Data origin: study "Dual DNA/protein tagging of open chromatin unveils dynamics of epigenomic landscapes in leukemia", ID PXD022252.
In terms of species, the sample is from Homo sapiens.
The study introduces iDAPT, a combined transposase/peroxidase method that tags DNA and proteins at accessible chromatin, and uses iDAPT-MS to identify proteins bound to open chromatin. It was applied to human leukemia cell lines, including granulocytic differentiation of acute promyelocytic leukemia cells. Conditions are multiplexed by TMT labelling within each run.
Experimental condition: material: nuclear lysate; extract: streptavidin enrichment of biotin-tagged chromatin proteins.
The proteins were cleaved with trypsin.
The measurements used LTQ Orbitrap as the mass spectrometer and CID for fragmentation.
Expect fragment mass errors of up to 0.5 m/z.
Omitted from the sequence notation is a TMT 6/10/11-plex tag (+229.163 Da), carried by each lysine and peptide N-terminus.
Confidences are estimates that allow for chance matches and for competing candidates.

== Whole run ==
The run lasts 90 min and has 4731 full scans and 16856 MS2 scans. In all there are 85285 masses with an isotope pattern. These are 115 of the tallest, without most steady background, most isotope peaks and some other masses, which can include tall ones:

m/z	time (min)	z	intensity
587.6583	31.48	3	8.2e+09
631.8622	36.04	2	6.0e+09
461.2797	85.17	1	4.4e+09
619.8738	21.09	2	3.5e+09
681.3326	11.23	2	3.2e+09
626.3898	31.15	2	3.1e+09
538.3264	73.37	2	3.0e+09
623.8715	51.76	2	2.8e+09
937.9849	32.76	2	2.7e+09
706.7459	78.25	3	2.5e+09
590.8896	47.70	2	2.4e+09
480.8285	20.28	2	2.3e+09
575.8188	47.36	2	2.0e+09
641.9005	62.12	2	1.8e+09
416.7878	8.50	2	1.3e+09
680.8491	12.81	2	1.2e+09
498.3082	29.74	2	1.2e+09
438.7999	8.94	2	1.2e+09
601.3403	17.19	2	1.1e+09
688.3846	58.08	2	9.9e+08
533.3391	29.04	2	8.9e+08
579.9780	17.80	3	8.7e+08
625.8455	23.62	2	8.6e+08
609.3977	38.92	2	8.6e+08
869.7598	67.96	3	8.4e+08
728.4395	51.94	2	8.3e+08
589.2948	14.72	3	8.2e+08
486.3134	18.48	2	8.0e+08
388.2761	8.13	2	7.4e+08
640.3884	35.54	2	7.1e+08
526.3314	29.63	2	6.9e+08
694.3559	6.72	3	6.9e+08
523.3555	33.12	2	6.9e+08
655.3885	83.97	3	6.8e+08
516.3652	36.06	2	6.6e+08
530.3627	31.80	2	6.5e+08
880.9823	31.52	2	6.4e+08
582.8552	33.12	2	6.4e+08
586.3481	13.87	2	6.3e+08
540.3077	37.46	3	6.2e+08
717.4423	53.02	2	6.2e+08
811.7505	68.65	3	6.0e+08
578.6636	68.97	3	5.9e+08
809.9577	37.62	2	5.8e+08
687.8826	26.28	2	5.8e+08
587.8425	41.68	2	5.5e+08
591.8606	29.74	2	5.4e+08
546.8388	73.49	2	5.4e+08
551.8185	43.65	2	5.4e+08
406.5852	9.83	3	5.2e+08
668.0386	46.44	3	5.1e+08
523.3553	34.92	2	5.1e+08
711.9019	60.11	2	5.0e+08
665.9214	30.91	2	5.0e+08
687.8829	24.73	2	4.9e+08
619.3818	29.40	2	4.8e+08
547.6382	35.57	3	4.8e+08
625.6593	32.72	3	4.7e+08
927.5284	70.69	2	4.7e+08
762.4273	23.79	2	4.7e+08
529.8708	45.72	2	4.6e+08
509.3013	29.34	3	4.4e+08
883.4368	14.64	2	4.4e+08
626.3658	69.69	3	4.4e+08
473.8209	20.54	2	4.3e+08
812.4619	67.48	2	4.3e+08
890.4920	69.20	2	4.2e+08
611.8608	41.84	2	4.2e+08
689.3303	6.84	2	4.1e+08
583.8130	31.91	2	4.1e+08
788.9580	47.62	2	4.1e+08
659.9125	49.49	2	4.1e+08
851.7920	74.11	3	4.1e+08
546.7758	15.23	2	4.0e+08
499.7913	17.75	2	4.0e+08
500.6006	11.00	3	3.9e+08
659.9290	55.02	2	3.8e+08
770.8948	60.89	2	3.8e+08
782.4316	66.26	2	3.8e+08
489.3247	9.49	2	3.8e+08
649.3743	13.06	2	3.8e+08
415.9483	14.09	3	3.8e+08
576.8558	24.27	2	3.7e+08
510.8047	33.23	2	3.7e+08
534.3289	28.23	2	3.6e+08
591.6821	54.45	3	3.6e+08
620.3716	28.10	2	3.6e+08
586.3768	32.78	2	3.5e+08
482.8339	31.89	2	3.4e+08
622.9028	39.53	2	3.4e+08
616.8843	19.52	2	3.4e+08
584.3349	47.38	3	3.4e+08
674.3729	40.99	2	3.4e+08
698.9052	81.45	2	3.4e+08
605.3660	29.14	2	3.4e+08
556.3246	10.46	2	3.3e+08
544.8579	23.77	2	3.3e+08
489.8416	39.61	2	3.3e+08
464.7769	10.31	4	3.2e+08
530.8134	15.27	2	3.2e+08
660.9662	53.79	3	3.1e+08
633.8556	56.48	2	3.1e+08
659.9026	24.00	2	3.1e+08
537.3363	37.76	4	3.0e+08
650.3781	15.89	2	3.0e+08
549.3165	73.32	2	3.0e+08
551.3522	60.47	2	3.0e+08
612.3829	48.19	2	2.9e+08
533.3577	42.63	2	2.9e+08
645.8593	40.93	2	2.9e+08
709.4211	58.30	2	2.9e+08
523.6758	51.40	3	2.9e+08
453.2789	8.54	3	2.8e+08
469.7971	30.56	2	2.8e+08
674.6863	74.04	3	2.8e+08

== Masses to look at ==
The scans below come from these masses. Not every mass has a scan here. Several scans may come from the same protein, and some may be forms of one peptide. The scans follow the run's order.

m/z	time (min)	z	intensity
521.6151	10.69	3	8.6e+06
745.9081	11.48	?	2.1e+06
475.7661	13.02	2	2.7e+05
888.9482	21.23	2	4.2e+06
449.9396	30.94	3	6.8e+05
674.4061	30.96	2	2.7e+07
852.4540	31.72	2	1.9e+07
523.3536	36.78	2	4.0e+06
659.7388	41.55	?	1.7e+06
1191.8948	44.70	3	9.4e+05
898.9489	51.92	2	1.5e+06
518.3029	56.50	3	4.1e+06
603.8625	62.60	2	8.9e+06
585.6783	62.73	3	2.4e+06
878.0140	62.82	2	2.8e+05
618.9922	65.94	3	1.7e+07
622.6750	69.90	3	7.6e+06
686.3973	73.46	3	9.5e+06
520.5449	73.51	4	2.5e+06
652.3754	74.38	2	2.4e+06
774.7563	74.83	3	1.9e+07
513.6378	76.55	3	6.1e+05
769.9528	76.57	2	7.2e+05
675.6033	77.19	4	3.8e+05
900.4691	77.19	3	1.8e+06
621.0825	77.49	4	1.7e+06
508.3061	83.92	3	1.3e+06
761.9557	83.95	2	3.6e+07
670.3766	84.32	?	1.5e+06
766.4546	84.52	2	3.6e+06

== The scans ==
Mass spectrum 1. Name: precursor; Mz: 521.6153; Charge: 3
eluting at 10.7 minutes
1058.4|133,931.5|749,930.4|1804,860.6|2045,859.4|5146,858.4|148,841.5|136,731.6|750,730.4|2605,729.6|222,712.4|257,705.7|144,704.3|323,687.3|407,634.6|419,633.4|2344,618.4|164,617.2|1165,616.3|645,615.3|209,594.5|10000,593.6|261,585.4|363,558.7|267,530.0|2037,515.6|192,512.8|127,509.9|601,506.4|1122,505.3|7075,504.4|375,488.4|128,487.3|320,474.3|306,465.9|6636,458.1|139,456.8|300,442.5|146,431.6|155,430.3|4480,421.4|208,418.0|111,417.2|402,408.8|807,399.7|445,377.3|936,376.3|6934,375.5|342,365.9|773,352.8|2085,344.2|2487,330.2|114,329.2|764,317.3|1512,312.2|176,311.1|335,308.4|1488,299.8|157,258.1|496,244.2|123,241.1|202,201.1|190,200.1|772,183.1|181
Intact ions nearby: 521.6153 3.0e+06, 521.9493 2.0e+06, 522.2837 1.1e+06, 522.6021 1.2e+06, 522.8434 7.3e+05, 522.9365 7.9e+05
Proposed sequence: EEEIEAQEK, firm
Protein: DnaJ homolog subfamily C member 8 (DNAJC8, O75937)
Peak labels:
- 376.3: y1 +K
- 505.3: y2 +E
- 633.4: y3 +Q
- 317.3: y3^2
- 704.3: y4 +A
- 352.8: y4^2
- 417.2: y5^2 +E
- 617.2: b3 +EEE
- 730.4: b4 +I
- 365.9: b4^2
- 859.4: b5 +E
- 430.3: b5^2
- 930.4: b6 +A
- 465.9: b6^2
- 530.0: b7^2 +Q
- 594.5: b8^2 +E
- 487.3: y2-H2O
- 615.3: y3-H2O
- 616.3: y3-NH3
- 712.4: b4-H2O
- 421.4: b5-H2O^2
- 456.8: b6-H2O^2
- 585.4: b8-H2O^2
- 377.3: y1+i
- 488.4: y2-H2O+i
- 506.4: y2+i
- 618.4: b3+i
- 634.6: y3+i
- 731.6: b4+i
- 931.5: b6+i

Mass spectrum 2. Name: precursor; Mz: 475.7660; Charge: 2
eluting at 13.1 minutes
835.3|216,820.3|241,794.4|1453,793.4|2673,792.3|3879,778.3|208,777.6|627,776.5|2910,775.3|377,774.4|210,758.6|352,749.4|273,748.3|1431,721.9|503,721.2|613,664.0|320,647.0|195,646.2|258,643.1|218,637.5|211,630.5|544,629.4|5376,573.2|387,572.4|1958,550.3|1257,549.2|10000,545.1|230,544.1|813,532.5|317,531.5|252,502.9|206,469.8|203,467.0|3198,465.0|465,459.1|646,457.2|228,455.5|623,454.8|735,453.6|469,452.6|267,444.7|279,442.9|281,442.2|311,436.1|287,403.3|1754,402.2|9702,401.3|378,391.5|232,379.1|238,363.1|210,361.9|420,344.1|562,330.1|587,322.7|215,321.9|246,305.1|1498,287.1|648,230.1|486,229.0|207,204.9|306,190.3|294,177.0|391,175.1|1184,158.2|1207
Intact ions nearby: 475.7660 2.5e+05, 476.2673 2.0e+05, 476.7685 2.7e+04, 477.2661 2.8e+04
Proposed sequence: GDGLGFR, firm
Protein: Sarcoplasmic reticulum histidine-rich calcium-binding protein (HRC, P23327)
Peak labels:
- 175.1: y1 +R
- 379.1: y3 +GF
- 549.2: y5 +GL
- 287.1: b1 +G
- 402.2: b2 +D
- 459.1: b3 +G
- 572.4: b4 +L
- 629.4: b5 +G
- 776.5: b6 +F
- 158.2: y1-NH3
- 305.1: y2-NH3
- 467.0: parent-H2O^2
- 403.3: b2+i
- 550.3: y5+i
- 573.2: b4+i
- 630.5: b5+i
- 777.6: b6+i

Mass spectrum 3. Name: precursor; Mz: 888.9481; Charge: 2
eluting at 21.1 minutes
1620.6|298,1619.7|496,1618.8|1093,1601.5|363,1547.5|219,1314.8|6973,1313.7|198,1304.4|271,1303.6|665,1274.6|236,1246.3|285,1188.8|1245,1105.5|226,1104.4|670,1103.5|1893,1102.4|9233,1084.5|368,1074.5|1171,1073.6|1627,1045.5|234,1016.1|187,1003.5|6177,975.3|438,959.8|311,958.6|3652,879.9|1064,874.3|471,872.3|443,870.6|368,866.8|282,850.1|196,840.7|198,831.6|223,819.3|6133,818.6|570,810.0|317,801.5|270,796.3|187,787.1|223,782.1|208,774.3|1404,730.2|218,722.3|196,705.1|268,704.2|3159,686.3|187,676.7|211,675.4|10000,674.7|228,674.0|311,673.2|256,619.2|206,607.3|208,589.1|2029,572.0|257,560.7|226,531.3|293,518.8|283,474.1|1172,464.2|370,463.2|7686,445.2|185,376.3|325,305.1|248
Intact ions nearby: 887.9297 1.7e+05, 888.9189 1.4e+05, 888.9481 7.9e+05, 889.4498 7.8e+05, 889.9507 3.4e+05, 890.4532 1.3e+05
Proposed sequence: EDDDDALVPDSK, firm
Protein: Transport and Golgi organization protein 1 homolog (MIA3, Q5JRA6)
Peak labels:
- 376.3: y1 +K
- 463.2: y2 +S
- 675.4: y4 +PD
- 774.3: y5 +V
- 958.6: y7 +AL
- 1073.6: y8 +D
- 1188.8: y9 +D
- 1303.6: y10 +D
- 474.1: b2 +ED
- 589.1: b3 +D
- 704.2: b4 +D
- 819.3: b5 +D
- 1003.5: b7 +AL
- 1102.4: b8 +V
- 1314.8: b10 +PD
- 870.6: y6-NH3
- 686.3: b4-H2O
- 872.3: b6-H2O
- 1084.5: b8-H2O
- 975.3: a7
- 879.9: parent-H2O^2
- 464.2: y2+i
- 705.1: b4+i
- 1074.5: y8+i
- 1103.5: b8+i

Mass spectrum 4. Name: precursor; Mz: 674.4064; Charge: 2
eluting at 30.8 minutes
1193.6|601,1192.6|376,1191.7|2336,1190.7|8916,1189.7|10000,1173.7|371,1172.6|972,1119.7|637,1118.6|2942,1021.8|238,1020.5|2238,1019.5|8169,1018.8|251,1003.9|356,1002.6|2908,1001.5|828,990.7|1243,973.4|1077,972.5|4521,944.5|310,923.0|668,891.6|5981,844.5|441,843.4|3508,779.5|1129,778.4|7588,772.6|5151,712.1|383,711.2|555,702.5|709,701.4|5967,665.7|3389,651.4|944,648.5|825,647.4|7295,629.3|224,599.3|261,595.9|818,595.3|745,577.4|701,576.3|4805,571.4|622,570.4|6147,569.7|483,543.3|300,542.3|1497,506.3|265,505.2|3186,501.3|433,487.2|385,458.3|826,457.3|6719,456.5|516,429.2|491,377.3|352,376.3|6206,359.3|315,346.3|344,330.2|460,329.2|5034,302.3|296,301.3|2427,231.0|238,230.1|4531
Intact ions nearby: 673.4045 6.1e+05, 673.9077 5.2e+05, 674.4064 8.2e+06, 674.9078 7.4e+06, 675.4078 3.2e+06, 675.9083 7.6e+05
Proposed sequence: VQLMAAEK, firm
Protein: E3 ubiquitin-protein ligase BRE1A (RNF20, Q5VTR2)
Peak labels:
- 376.3: y1 +K
- 505.2: y2 +E
- 576.3: y3 +A
- 647.4: y4 +A
- 778.4: y5 +M
- 891.6: y6 +L
- 1019.5: y7 +Q
- 329.2: b1 +V
- 457.3: b2 +Q
- 570.4: b3 +L
- 701.4: b4 +M
- 772.6: b5 +A
- 843.4: b6 +A
- 972.5: b7 +E
- 359.3: y1-NH3
- 487.2: y2-H2O
- 629.3: y4-H2O
- 1001.5: y7-H2O
- 1002.6: y7-NH3
- 501.3: y7-H2O^2
- 301.3: a1
- 429.2: a2
- 542.3: a3
- 944.5: a7
- 665.7: parent-H2O^2
- 377.3: y1+i
- 458.3: b2+i
- 506.3: y2+i
- 571.4: b3+i
- 577.4: y3+i
- 648.5: y4+i
- 702.5: b4+i
- 779.5: y5+i
- 844.5: b6+i
- 973.4: b7+i
- 1020.5: y7+i

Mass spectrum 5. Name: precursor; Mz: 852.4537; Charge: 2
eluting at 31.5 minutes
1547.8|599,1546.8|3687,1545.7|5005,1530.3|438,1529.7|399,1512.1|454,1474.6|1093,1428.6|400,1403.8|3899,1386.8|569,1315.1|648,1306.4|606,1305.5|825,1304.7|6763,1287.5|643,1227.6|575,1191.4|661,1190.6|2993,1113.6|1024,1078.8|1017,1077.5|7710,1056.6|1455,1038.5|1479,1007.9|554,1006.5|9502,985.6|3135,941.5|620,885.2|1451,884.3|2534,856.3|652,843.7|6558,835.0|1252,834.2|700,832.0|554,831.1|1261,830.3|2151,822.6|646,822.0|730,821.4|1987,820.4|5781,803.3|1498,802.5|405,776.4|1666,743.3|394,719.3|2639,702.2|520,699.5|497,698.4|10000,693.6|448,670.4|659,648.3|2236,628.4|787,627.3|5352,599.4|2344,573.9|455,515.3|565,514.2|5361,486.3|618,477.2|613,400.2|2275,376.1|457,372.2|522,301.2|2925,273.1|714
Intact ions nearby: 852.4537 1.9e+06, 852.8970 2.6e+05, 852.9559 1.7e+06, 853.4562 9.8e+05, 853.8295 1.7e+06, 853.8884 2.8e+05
Proposed sequence: AVNLAWTAGNSNTR, firm
Protein: Non-selective voltage-gated ion channel VDAC1 (VDAC1, P21796)
Peak labels:
- 477.2: y4
- 648.3: y6 +GN
- 719.3: y7 +A
- 820.4: y8 +T
- 1006.5: y9 +W
- 1077.5: y10 +A
- 1190.6: y11 +L
- 1304.7: y12 +N
- 1403.8: y13 +V
- 301.2: b1 +A
- 400.2: b2 +V
- 514.2: b3 +N
- 627.3: b4 +L
- 698.4: b5 +A
- 884.3: b6 +W
- 985.6: b7 +T
- 1056.6: b8 +A
- 1113.6: b9 +G
- 1227.6: b10 +N
- 1428.6: b12 +SN
- 1529.7: b13 +T
- 803.3: y8-NH3
- 1287.5: y12-NH3
- 1386.8: y13-NH3
- 1038.5: b8-H2O
- 273.1: a1
- 486.3: a3
- 599.4: a4
- 670.4: a5
- 843.7: parent-H2O^2
- 515.3: b3+i
- 628.4: b4+i
- 699.5: b5+i
- 821.4: y8+i
- 885.2: b6+i
- 1191.4: y11+i
- 1305.5: y12+i

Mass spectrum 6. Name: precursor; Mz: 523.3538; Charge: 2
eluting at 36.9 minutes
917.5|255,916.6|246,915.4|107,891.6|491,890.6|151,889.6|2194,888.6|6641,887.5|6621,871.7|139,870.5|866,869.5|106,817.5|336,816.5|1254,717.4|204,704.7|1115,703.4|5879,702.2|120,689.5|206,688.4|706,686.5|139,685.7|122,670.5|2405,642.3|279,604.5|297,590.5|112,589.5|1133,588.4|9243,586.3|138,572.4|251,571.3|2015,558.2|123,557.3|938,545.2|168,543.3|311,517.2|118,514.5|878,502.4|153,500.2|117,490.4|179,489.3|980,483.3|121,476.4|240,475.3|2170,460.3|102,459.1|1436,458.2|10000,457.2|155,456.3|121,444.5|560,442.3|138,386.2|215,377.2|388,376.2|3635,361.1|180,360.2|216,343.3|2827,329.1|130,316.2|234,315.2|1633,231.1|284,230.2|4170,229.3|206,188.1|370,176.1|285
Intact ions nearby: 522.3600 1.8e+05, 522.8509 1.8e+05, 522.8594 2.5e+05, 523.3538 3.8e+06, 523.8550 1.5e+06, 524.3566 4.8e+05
Proposed sequence: no confident match

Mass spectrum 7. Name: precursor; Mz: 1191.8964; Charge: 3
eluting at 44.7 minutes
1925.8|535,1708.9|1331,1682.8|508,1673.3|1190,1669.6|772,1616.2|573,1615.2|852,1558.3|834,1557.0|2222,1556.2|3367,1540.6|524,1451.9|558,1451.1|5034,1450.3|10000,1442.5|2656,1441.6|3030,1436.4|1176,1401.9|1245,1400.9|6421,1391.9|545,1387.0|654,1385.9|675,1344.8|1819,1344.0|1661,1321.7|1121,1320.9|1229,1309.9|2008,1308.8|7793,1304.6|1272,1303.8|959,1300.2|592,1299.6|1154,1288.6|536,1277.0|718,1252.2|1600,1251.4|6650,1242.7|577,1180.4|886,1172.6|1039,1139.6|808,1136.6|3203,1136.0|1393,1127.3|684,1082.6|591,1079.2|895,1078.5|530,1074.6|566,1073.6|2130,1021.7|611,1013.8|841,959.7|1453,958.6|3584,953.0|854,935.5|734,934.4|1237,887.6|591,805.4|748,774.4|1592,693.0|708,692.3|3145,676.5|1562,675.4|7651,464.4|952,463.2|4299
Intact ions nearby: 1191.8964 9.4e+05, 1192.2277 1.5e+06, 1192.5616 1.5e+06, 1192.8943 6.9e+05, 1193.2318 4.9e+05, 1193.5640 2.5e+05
Against scan 3, this peptide measures about 1796.79 Da heavier. The peaks in common include scan 3's y2, y4, y5, y7, y8 and y10.
Proposed sequence: DTMDLESSSSEEEKEDDDDALVPDSK, firm
Protein: Transport and Golgi organization protein 1 homolog (MIA3, Q5JRA6)
Peak labels:
- 463.2: y2 +SK
- 675.4: y4 +PD
- 774.4: y5 +V
- 887.6: y6 +L
- 958.6: y7 +A
- 1073.6: y8 +D
- 1303.8: y10 +DD
- 953.0: y13^2 +KED
- 1277.0: y19^2
- 1320.9: y20^2 +S
- 1441.6: y22^2 +LE
- 1615.2: y25^2 +TMD
- 692.3: b4
- 805.4: b5 +L
- 934.4: b6 +E
- 1540.6: b12
- 1669.6: b13 +E
- 1013.8: b14^2 +K
- 1078.5: b15^2 +E
- 1136.0: b16^2 +D
- 1251.4: b18^2 +DD
- 1308.8: b19^2 +D
- 1344.0: b20^2 +A
- 1400.9: b21^2 +L
- 1450.3: b22^2 +V
- 1556.2: b24^2 +PD
- 1299.6: b19-H2O^2
- 464.4: y2+i
- 676.5: y4+i
- 935.5: b6+i
- 959.7: y7+i
- 1074.6: y8+i

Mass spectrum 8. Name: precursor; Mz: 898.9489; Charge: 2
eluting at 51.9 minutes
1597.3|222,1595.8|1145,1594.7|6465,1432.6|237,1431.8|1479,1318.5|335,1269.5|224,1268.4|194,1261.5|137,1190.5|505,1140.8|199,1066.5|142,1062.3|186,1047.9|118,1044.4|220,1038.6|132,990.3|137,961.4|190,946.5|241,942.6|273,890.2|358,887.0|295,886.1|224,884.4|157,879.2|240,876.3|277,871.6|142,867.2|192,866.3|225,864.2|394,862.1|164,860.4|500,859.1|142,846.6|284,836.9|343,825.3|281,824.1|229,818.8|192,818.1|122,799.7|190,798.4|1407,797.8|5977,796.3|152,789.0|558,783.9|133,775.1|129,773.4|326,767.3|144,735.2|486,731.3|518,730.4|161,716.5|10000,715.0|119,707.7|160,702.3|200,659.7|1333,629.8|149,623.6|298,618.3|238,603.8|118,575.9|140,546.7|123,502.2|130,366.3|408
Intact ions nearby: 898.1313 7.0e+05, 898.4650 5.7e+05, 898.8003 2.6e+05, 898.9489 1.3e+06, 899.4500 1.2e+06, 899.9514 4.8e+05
Proposed sequence: MGEAIETTQQLYPS, firm
Protein: Ran-binding protein 9 (RANBP9, Q96S59)
Peak labels:
- 366.3: y3 +YPS
- 735.2: y6 +QQL
- 618.3: b4
- 731.3: b5 +I
- 860.4: b6 +E
- 961.4: b7 +T
- 1190.5: b9 +TQ
- 1318.5: b10 +Q
- 1431.8: b11 +L
- 1594.7: b12 +Y
- 1044.4: b8-H2O
- 1432.6: b11+i
- 1595.8: b12+i

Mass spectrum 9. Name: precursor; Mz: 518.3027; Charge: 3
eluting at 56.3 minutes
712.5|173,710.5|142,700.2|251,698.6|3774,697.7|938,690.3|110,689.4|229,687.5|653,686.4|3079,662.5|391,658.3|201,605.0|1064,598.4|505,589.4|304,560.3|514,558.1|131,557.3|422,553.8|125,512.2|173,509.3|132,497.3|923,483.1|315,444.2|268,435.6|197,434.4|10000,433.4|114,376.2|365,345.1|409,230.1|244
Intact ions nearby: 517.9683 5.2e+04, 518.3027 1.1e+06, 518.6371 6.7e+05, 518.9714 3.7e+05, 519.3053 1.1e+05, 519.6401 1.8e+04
Proposed sequence: DVLEVGELAK, carrying a sodium ion in place of a proton (+21.982 Da) at an undetermined site, good
Protein: N-alpha-acetyltransferase 50 (NAA50, Q9GZZ1)
Peak labels:
- 376.2: y1 +K
- 560.3: y3 +LA
- 434.4: y6^2 +VGE(na)
- 605.0: y9^2 +VLE
- 345.1: b1 +D
- 444.2: b2 +V
- 557.3: b3 +L
- 686.4: b4 +E
- 497.3: b7^2 +VGE(na)
- 589.4: b9^2 +LA
- 658.3: a4
- 558.1: b3+i
- 687.5: b4+i

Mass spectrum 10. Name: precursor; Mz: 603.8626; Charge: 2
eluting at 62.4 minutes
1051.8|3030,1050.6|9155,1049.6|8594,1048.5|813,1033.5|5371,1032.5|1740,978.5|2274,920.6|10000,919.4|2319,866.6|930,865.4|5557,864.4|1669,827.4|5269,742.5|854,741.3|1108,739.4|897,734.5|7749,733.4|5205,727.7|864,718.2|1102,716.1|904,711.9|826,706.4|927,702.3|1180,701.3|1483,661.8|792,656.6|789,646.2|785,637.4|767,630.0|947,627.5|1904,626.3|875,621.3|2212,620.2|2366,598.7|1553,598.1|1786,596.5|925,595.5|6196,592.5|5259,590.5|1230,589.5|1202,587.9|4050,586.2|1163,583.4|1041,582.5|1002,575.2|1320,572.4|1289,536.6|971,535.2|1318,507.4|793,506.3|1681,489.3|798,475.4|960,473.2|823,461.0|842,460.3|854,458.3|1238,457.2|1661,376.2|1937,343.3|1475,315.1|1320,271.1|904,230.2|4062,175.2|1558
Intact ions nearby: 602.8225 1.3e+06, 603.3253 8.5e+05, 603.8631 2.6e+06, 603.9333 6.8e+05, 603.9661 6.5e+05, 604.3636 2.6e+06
Proposed sequence: LYNIWIR, firm
Protein: DNA-directed RNA polymerase I subunit RPA1 (POLR1A, O95602)
Peak labels:
- 175.2: y1 +R
- 701.3: y5
- 864.4: y6 +Y
- 343.3: b1 +L
- 506.3: b2 +Y
- 620.2: b3 +N
- 733.4: b4 +I
- 919.4: b5 +W
- 1032.5: b6 +I
- 271.1: y2-NH3
- 489.3: b2-NH3
- 315.1: a1

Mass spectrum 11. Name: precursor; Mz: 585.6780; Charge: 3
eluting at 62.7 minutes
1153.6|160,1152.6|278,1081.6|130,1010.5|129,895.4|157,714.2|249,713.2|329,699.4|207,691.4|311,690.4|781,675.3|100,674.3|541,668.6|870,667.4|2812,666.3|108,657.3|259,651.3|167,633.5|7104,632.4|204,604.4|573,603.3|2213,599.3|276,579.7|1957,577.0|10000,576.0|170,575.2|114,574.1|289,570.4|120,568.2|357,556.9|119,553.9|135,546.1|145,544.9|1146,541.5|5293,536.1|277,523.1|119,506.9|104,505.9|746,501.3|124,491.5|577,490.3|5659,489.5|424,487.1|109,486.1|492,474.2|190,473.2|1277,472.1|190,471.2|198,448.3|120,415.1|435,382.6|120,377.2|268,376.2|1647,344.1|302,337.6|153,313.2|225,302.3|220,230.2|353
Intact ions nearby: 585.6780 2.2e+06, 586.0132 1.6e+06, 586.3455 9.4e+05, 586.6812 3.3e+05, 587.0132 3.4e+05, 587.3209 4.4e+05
Proposed sequence: QLPVPMDAALNK, firm
Protein: Ubiquitin carboxyl-terminal hydrolase 5 (USP5, P45974)
Peak labels:
- 376.2: y1 +K
- 490.3: y2 +N
- 603.3: y3 +L
- 302.3: y3^2
- 674.3: y4 +A
- 544.9: y8^2
- 699.4: y11^2 +LPV
- 667.4: b4
- 895.4: b6 +PM
- 1010.5: b7 +D
- 505.9: b7^2
- 1081.6: b8 +A
- 541.5: b8^2
- 1152.6: b9 +A
- 577.0: b9^2
- 633.5: b10^2 +L
- 473.2: y2-NH3
- 657.3: y4-NH3
- 579.7: parent-H2O^3
- 377.2: y1+i
- 474.2: y2-NH3+i
- 491.5: y2+i
- 604.4: y3+i
- 675.3: y4+i
- 1153.6: b9+i

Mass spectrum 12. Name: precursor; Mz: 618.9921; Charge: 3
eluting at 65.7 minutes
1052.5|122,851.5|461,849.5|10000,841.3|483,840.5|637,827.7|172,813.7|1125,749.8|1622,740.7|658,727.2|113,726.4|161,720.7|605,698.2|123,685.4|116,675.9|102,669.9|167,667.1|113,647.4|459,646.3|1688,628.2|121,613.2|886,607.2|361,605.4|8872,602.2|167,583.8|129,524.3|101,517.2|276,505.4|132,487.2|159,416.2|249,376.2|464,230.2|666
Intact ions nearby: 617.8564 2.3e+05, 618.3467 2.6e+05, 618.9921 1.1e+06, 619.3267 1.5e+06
Proposed sequence: WTEYGLTFTEK plus a sodium ion in place of a proton (+21.982 Da), site not determined, good
Protein: Non-selective voltage-gated ion channel VDAC1 (VDAC1, P21796)
Peak labels:
- 376.2: y1 +K
- 605.4: y8^2
- 720.7: y10^2 +TE
- 416.2: b1 +W
- 517.2: b2 +T
- 646.3: b3 +E
- 740.7: b10^2
- 613.2: parent-H2O^3
- 647.4: b3+i

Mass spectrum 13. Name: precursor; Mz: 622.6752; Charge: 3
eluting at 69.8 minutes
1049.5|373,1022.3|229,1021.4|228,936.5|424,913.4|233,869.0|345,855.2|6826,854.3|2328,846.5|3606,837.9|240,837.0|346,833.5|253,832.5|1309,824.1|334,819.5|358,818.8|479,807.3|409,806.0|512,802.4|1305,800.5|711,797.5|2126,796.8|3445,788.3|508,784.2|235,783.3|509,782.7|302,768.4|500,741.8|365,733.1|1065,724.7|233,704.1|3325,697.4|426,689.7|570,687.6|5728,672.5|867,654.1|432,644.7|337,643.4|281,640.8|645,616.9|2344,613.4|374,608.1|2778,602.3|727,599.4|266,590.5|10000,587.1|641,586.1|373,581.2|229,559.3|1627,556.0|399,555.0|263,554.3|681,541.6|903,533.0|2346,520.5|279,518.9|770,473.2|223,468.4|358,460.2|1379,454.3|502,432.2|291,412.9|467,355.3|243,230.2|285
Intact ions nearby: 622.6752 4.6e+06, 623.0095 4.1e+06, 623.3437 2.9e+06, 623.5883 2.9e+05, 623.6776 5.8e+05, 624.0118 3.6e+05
Proposed sequence: TEVIQLEDTLAQVR and a sodium ion in place of a proton (+21.982 Da), position not fixed by the fragments, good
Protein: E3 ubiquitin-protein ligase BRE1A (RNF20, Q5VTR2) (or a close relative)
Peak labels:
- 473.2: y4
- 687.6: y6 +TL
- 802.4: y7 +D
- 704.1: y12^2
- 768.4: y13^2 +E
- 460.2: b2 +TE
- 559.3: b3 +V
- 672.5: b4 +I
- 800.5: b5 +Q
- 533.0: b7^2 +LE(na)
- 590.5: b8^2 +D
- 640.8: b9^2 +T
- 697.4: b10^2 +L
- 733.1: b11^2 +A
- 796.8: b12^2 +Q
- 846.5: b13^2 +V
- 936.5: y8-NH3
- 1049.5: y9-NH3
- 432.2: a2
- 616.9: parent-H2O^3

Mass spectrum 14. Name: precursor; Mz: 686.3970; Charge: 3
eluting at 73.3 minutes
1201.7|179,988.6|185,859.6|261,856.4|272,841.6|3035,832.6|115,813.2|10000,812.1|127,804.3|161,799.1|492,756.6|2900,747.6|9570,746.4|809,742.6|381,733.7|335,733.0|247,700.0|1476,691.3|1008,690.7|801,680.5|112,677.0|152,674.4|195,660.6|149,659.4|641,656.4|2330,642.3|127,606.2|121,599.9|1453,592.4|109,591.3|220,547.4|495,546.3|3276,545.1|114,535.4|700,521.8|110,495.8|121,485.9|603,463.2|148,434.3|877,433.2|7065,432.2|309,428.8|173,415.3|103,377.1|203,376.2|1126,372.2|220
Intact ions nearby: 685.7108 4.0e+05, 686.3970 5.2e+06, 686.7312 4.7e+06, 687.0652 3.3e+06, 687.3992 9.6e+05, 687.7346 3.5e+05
Proposed sequence: DFNHINVELSLLGK, firm
Protein: Large ribosomal subunit protein uL6 (RPL9, P32969)
Peak labels:
- 376.2: y1 +K
- 433.2: y2 +G
- 546.3: y3 +L
- 659.4: y4 +L
- 746.4: y5 +S
- 859.6: y6 +L
- 988.6: y7 +E
- 1201.7: y9 +NV
- 372.2: b4^2
- 856.4: b5 +I
- 599.9: b8^2 +NVE
- 656.4: b9^2 +L
- 700.0: b10^2 +S
- 756.6: b11^2 +L
- 813.2: b12^2 +L
- 841.6: b13^2 +G
- 690.7: b10-H2O^2
- 747.6: b11-H2O^2
- 377.1: y1+i
- 434.3: y2+i
- 547.4: y3+i

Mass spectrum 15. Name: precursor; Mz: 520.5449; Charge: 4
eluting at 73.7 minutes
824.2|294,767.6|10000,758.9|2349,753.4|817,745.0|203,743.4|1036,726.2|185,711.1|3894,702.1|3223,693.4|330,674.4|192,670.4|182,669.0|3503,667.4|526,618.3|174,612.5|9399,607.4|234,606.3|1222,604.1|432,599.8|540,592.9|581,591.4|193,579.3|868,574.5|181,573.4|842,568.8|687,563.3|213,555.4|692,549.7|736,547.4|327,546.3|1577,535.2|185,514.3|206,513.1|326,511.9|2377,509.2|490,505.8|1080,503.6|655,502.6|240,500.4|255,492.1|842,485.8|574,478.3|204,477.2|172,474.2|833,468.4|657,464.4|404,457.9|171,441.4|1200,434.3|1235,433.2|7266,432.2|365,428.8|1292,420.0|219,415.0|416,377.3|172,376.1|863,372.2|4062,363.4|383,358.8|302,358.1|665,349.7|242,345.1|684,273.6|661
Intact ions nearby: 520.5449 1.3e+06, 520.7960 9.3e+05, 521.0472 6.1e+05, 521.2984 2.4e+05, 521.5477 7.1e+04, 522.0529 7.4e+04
Proposed sequence: not identified

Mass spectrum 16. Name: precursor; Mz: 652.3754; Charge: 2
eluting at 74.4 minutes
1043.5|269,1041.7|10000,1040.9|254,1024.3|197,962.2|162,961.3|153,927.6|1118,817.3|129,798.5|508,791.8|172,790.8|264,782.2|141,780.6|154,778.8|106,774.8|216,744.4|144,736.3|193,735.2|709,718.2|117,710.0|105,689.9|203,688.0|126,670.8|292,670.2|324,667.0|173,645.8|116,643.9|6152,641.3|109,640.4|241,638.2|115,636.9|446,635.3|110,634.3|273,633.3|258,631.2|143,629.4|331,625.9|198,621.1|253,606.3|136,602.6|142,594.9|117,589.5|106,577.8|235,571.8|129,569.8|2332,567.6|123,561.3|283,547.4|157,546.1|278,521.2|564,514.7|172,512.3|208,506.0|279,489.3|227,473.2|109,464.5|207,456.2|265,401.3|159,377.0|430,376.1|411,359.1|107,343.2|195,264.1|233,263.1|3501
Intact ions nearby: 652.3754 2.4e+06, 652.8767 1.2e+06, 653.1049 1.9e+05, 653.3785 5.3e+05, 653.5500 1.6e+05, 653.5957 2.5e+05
Proposed sequence: ILLTQENPF, firm
Protein: RNA cytosine C(5)-methyltransferase NSUN2 (NSUN2, Q08J23)
Peak labels:
- 263.1: y2 +PF
- 377.0: y3 +N
- 634.3: y5 +QE
- 735.2: y6 +T
- 456.2: b2 +IL
- 798.5: b5 +LTQ
- 927.6: b6 +E
- 1041.7: b7 +N
- 489.3: y4-NH3
- 569.8: b3 or b8^2
- 635.3: y5+i
- 736.3: y6+i

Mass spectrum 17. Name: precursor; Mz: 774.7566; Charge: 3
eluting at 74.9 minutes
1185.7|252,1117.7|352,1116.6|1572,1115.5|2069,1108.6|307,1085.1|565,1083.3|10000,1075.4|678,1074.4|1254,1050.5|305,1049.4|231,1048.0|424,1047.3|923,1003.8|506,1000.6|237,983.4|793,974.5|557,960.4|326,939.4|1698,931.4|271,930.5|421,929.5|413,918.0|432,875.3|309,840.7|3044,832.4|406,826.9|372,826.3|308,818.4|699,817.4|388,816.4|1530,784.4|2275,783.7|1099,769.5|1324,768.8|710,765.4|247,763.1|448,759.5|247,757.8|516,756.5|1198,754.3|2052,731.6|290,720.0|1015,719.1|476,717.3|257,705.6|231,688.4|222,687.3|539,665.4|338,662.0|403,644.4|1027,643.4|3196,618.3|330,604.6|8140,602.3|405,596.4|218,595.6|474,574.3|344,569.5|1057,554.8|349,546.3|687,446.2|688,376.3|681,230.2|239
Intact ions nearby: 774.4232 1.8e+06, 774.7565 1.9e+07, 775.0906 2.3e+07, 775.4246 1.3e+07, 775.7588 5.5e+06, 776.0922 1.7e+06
Proposed sequence: no reliable match

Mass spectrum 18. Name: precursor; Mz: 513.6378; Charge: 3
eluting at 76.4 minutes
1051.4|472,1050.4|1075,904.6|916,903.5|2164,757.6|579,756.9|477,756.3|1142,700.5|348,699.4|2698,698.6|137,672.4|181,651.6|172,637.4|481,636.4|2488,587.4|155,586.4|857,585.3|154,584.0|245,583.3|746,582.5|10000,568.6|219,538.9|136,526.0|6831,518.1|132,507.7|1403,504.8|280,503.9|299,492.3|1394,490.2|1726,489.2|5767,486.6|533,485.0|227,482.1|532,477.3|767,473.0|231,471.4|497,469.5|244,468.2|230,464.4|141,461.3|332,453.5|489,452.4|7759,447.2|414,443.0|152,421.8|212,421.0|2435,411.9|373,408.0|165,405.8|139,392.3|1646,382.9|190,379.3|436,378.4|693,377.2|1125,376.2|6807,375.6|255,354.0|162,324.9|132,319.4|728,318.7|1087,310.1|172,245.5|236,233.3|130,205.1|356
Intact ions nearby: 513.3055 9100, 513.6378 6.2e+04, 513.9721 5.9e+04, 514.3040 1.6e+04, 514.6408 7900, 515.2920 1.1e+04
Proposed sequence: ADGLLGM(ox)FLK, firm
Protein: ER membrane protein complex subunit 1 (EMC1, Q8N766)
Peak labels:
- 376.2: y1 +K
- 489.2: y2 +L
- 636.4: y3 +F
- 318.7: y3^2
- 392.3: y4^2 +M(ox)
- 421.0: y5^2 +G
- 477.3: y6^2 +L
- 586.4: b4
- 699.4: b5 +L
- 903.5: b7 +GM(ox)
- 452.4: b7^2
- 1050.4: b8 +F
- 526.0: b8^2
- 582.5: b9^2 +L
- 471.4: y2-H2O
- 507.7: parent-H2O^3
- 377.2: y1+i
- 490.2: y2+i
- 587.4: b4+i
- 637.4: y3+i
- 700.5: b5+i
- 904.6: b7+i
- 1051.4: b8+i

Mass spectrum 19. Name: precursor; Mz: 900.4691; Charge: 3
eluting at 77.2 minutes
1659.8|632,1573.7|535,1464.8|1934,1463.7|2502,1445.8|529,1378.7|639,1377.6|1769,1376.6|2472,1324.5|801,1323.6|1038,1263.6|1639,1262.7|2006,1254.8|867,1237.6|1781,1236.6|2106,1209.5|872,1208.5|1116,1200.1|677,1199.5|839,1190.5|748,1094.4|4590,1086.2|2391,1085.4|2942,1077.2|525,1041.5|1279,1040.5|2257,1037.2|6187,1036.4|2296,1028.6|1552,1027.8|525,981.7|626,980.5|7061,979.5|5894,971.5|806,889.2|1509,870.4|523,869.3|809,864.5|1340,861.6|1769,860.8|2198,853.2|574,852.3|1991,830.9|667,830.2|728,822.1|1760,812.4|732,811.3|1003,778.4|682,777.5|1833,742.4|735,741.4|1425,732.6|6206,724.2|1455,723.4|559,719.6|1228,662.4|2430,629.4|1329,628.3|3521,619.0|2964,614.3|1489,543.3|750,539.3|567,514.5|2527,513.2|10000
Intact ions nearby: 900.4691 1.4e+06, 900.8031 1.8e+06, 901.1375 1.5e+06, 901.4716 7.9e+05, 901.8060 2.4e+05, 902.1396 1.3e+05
Proposed sequence: SLLAYSDPWNSPVGNQLDPIQR, firm
Protein: Ran-binding protein 9 (RANBP9, Q96S59)
Peak labels:
- 513.2: y4
- 628.3: y5 +D
- 741.4: y6 +L
- 869.3: y7 +Q
- 1040.5: y9 +GN
- 1236.6: y11 +PV
- 619.0: y11^2
- 1323.6: y12 +S
- 662.4: y12^2
- 719.6: y13^2 +N
- 860.8: y15^2 +PW
- 543.3: b3 +SLL
- 614.3: b4 +A
- 777.5: b5 +Y
- 864.5: b6 +S
- 979.5: b7 +D
- 1262.7: b9 +PW
- 1376.6: b10 +N
- 1463.7: b11 +S
- 732.6: b11^2
- 1659.8: b13 +PV
- 830.9: b13^2
- 1036.4: b17^2
- 1094.4: b18^2 +D
- 1199.5: b20^2 +PI
- 629.4: y5+i
- 742.4: y6+i
- 778.4: b5+i
- 870.4: y7+i
- 1041.5: y9+i
- 1237.6: y11+i
- 1263.6: b9+i
- 1324.5: y12+i
- 1377.6: b10+i
- 1464.8: b11+i

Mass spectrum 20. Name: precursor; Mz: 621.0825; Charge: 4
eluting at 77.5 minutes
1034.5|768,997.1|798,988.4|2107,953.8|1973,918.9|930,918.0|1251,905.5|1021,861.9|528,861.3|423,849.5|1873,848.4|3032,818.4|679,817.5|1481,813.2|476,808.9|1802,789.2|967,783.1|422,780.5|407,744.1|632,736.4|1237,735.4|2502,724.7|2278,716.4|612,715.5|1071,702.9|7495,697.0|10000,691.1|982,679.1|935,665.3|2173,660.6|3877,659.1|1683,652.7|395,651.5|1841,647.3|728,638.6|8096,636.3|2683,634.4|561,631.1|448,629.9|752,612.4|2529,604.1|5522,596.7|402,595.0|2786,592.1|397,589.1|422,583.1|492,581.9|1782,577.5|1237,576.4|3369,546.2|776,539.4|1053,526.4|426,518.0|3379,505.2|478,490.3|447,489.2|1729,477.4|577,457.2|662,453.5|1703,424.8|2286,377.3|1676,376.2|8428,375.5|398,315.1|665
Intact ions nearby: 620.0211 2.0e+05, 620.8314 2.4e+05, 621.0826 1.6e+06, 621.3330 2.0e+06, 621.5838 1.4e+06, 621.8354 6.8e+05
Proposed sequence: NLYDIGEQLDSEDLASLK, firm
Protein: Caspase-8 (CASP8, Q14790)
Peak labels:
- 376.2: y1 +K
- 489.2: y2 +L
- 576.4: y3 +S
- 647.3: y4 +A
- 604.1: y9^2
- 660.6: y10^2 +L
- 724.7: y11^2 +Q
- 789.2: y12^2 +E
- 817.5: y13^2 +G
- 457.2: b2 +NL
- 735.4: b4 +YD
- 848.4: b5 +I
- 424.8: b5^2
- 905.5: b6 +G
- 1034.5: b7 +E
- 581.9: b8^2 +Q
- 638.6: b9^2 +L
- 861.3: b13^2
- 918.0: b14^2 +L
- 997.1: b16^2 +AS
- 595.0: y9-H2O^2
- 715.5: y11-H2O^2
- 377.3: y1+i
- 490.3: y2+i
- 577.5: y3+i
- 736.4: b4+i
- 849.5: b5+i

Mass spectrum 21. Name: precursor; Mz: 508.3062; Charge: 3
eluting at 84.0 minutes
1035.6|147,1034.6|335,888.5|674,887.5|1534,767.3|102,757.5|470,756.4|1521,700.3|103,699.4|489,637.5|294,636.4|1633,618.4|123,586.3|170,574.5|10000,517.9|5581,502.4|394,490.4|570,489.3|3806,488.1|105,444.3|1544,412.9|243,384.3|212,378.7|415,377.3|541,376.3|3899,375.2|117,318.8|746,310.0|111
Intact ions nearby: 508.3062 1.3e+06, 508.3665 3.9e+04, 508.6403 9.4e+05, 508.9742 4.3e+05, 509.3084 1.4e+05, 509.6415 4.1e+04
Compared with scan 18, the neutral mass is about 15.99 Da lighter. The peaks in common include scan 18's b4, b5, y1, y2, y3 and y3^2. Moved by the same mass, divided by the ion's charge: scan 18's b7 to 887.5, b7^2 to 444.3, b8 to 1034.6, b8^2 to 517.9, b9^2 to 574.5.
Proposed sequence: ADGLLGMFLK, firm
Protein: ER membrane protein complex subunit 1 (EMC1, Q8N766)
Peak labels:
- 376.3: y1 +K
- 489.3: y2 +L
- 636.4: y3 +F
- 318.8: y3^2
- 384.3: y4^2 +M
- 412.9: y5^2 +G
- 586.3: b4
- 699.4: b5 +L
- 756.4: b6 +G
- 378.7: b6^2
- 887.5: b7 +M
- 444.3: b7^2
- 1034.6: b8 +F
- 517.9: b8^2
- 574.5: b9^2 +L
- 502.4: parent-H2O^3
- 377.3: y1+i
- 490.4: y2+i
- 637.5: y3+i
- 700.3: b5+i
- 757.5: b6+i
- 888.5: b7+i
- 1035.6: b8+i

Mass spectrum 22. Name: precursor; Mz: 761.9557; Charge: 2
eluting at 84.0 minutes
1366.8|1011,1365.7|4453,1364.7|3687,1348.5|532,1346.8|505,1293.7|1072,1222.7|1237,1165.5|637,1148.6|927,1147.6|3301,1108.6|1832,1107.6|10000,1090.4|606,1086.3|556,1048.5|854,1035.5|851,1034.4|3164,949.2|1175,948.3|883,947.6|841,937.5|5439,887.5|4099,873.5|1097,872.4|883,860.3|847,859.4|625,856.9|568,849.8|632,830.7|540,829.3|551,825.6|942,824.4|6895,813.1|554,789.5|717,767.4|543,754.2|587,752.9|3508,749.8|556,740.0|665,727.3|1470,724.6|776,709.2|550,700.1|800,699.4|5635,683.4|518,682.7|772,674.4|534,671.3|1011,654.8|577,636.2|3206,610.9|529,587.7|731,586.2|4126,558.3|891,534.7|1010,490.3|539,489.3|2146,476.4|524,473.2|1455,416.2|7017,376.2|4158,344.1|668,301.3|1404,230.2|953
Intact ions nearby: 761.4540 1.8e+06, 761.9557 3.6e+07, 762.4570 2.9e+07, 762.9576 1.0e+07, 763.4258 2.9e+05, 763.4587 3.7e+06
Same neutral mass as scan 21, at another charge and at about the same time. Shared peaks include that scan's b4, b5, b7, b8, y1, y2 and y3.
Proposed sequence: ADGLLGMFLK, firm
Protein: ER membrane protein complex subunit 1 (EMC1, Q8N766)
Peak labels:
- 376.2: y1 +K
- 489.3: y2 +L
- 636.2: y3 +F
- 767.4: y4 +M
- 824.4: y5 +G
- 937.5: y6 +L
- 1107.6: y8 +GL
- 1222.7: y9 +D
- 301.3: b1 +A
- 416.2: b2 +D
- 473.2: b3 +G
- 586.2: b4 +L
- 699.4: b5 +L
- 887.5: b7 +GM
- 1034.4: b8 +F
- 1147.6: b9 +L
- 558.3: a4
- 671.3: a5
- 859.4: a7
- 752.9: parent-H2O^2
- 490.3: y2+i
- 825.6: y5+i
- 1035.5: b8+i
- 1108.6: y8+i
- 1148.6: b9+i

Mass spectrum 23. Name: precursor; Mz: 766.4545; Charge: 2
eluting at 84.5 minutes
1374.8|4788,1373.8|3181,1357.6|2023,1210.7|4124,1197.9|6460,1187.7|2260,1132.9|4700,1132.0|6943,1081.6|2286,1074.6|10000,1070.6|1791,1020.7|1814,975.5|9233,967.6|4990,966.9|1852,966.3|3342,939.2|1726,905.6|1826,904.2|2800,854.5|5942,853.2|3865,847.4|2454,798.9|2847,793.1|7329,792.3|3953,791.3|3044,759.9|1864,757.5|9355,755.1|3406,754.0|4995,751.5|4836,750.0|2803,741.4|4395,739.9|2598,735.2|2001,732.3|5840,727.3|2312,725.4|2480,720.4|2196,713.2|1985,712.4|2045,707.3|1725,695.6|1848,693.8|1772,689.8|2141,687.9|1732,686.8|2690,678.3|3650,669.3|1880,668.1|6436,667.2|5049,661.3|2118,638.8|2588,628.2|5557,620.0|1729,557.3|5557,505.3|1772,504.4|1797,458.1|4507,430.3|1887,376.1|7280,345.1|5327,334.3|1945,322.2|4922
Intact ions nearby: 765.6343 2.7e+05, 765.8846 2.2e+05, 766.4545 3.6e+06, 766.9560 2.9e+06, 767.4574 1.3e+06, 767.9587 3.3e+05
Proposed sequence: DIVAIILNEFR, firm
Protein: DNA primase large subunit (PRIM2, P49643)
Peak labels:
- 322.2: y2 +FR
- 678.3: y5 +LNE
- 791.3: y6 +I
- 975.5: y8 +AI
- 1074.6: y9 +V
- 1187.7: y10 +I
- 345.1: b1 +D
- 458.1: b2 +I
- 557.3: b3 +V
- 628.2: b4 +A
- 741.4: b5 +I
- 854.5: b6 +I
- 967.6: b7 +L
- 1081.6: b8 +N
- 1210.7: b9 +E
- 1357.6: b10 +F
- 661.3: y5-NH3
- 430.3: a2
- 757.5: parent-H2O^2

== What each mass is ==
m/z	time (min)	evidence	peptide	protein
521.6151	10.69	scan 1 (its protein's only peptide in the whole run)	EEEIEAQEK	DNAJC8 (rests on one peptide)
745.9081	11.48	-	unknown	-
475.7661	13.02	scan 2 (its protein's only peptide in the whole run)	GDGLGFR	HRC (rests on one peptide)
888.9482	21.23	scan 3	EDDDDALVPDSK	MIA3
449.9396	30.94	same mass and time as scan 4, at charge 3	VQLMAAEK	RNF20
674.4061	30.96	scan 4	VQLMAAEK	RNF20
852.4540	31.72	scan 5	AVNLAWTAGNSNTR	VDAC1
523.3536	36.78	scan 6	unknown	-
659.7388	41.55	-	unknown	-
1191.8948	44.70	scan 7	DTMDLESSSSEEEKEDDDDALVPDSK	MIA3
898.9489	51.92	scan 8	MGEAIETTQQLYPS	RANBP9
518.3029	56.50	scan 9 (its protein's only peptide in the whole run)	DVLEVGELAK + a sodium ion in place of a proton (+21.982 Da) (site open)	NAA50 (rests on one peptide)
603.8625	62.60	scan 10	LYNIWIR	POLR1A
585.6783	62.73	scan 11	QLPVPMDAALNK	USP5
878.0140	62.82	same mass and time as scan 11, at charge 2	QLPVPMDAALNK	USP5
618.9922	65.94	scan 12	WTEYGLTFTEK with a sodium ion in place of a proton (+21.982 Da); the site is not settled	VDAC1
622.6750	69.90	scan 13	TEVIQLEDTLAQVR and a sodium ion in place of a proton (+21.982 Da), position not fixed by the fragments	RNF20 (or a close relative)
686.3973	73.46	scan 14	DFNHINVELSLLGK	RPL9
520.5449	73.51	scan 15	unknown	-
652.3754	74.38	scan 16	ILLTQENPF	NSUN2
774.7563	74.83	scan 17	unknown	-
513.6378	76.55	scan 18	ADGLLGM(ox)FLK	EMC1
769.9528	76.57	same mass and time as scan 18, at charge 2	ADGLLGM(ox)FLK	EMC1
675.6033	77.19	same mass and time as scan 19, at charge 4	SLLAYSDPWNSPVGNQLDPIQR	RANBP9
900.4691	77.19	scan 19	SLLAYSDPWNSPVGNQLDPIQR	RANBP9
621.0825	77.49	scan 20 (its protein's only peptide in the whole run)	NLYDIGEQLDSEDLASLK	CASP8 (rests on one peptide)
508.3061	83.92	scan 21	ADGLLGMFLK	EMC1
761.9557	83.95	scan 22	ADGLLGMFLK	EMC1
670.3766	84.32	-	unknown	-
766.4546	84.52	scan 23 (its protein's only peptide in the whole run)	DIVAIILNEFR	PRIM2 (rests on one peptide)

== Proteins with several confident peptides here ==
- Scans 3 and 7: 2 peptides of Transport and Golgi organization protein 1 homolog (MIA3, Q5JRA6). These scans cover residues 399-424 of its 1907 residues.
- Scans 4 and 13: 2 peptides of E3 ubiquitin-protein ligase BRE1A (RNF20, Q5VTR2). These scans cover residues 436-449 and 661-668 of its 975 residues. 1 of the peptides could also come from a close relative.
- Scans 5 and 12: 2 peptides of Non-selective voltage-gated ion channel VDAC1 (VDAC1, P21796). These scans cover residues 64-74 and 205-218 of its 283 residues.
- Scans 8 and 19: 2 peptides of Ran-binding protein 9 (RANBP9, Q96S59). These scans cover residues 419-432 and 653-674 of its 729 residues.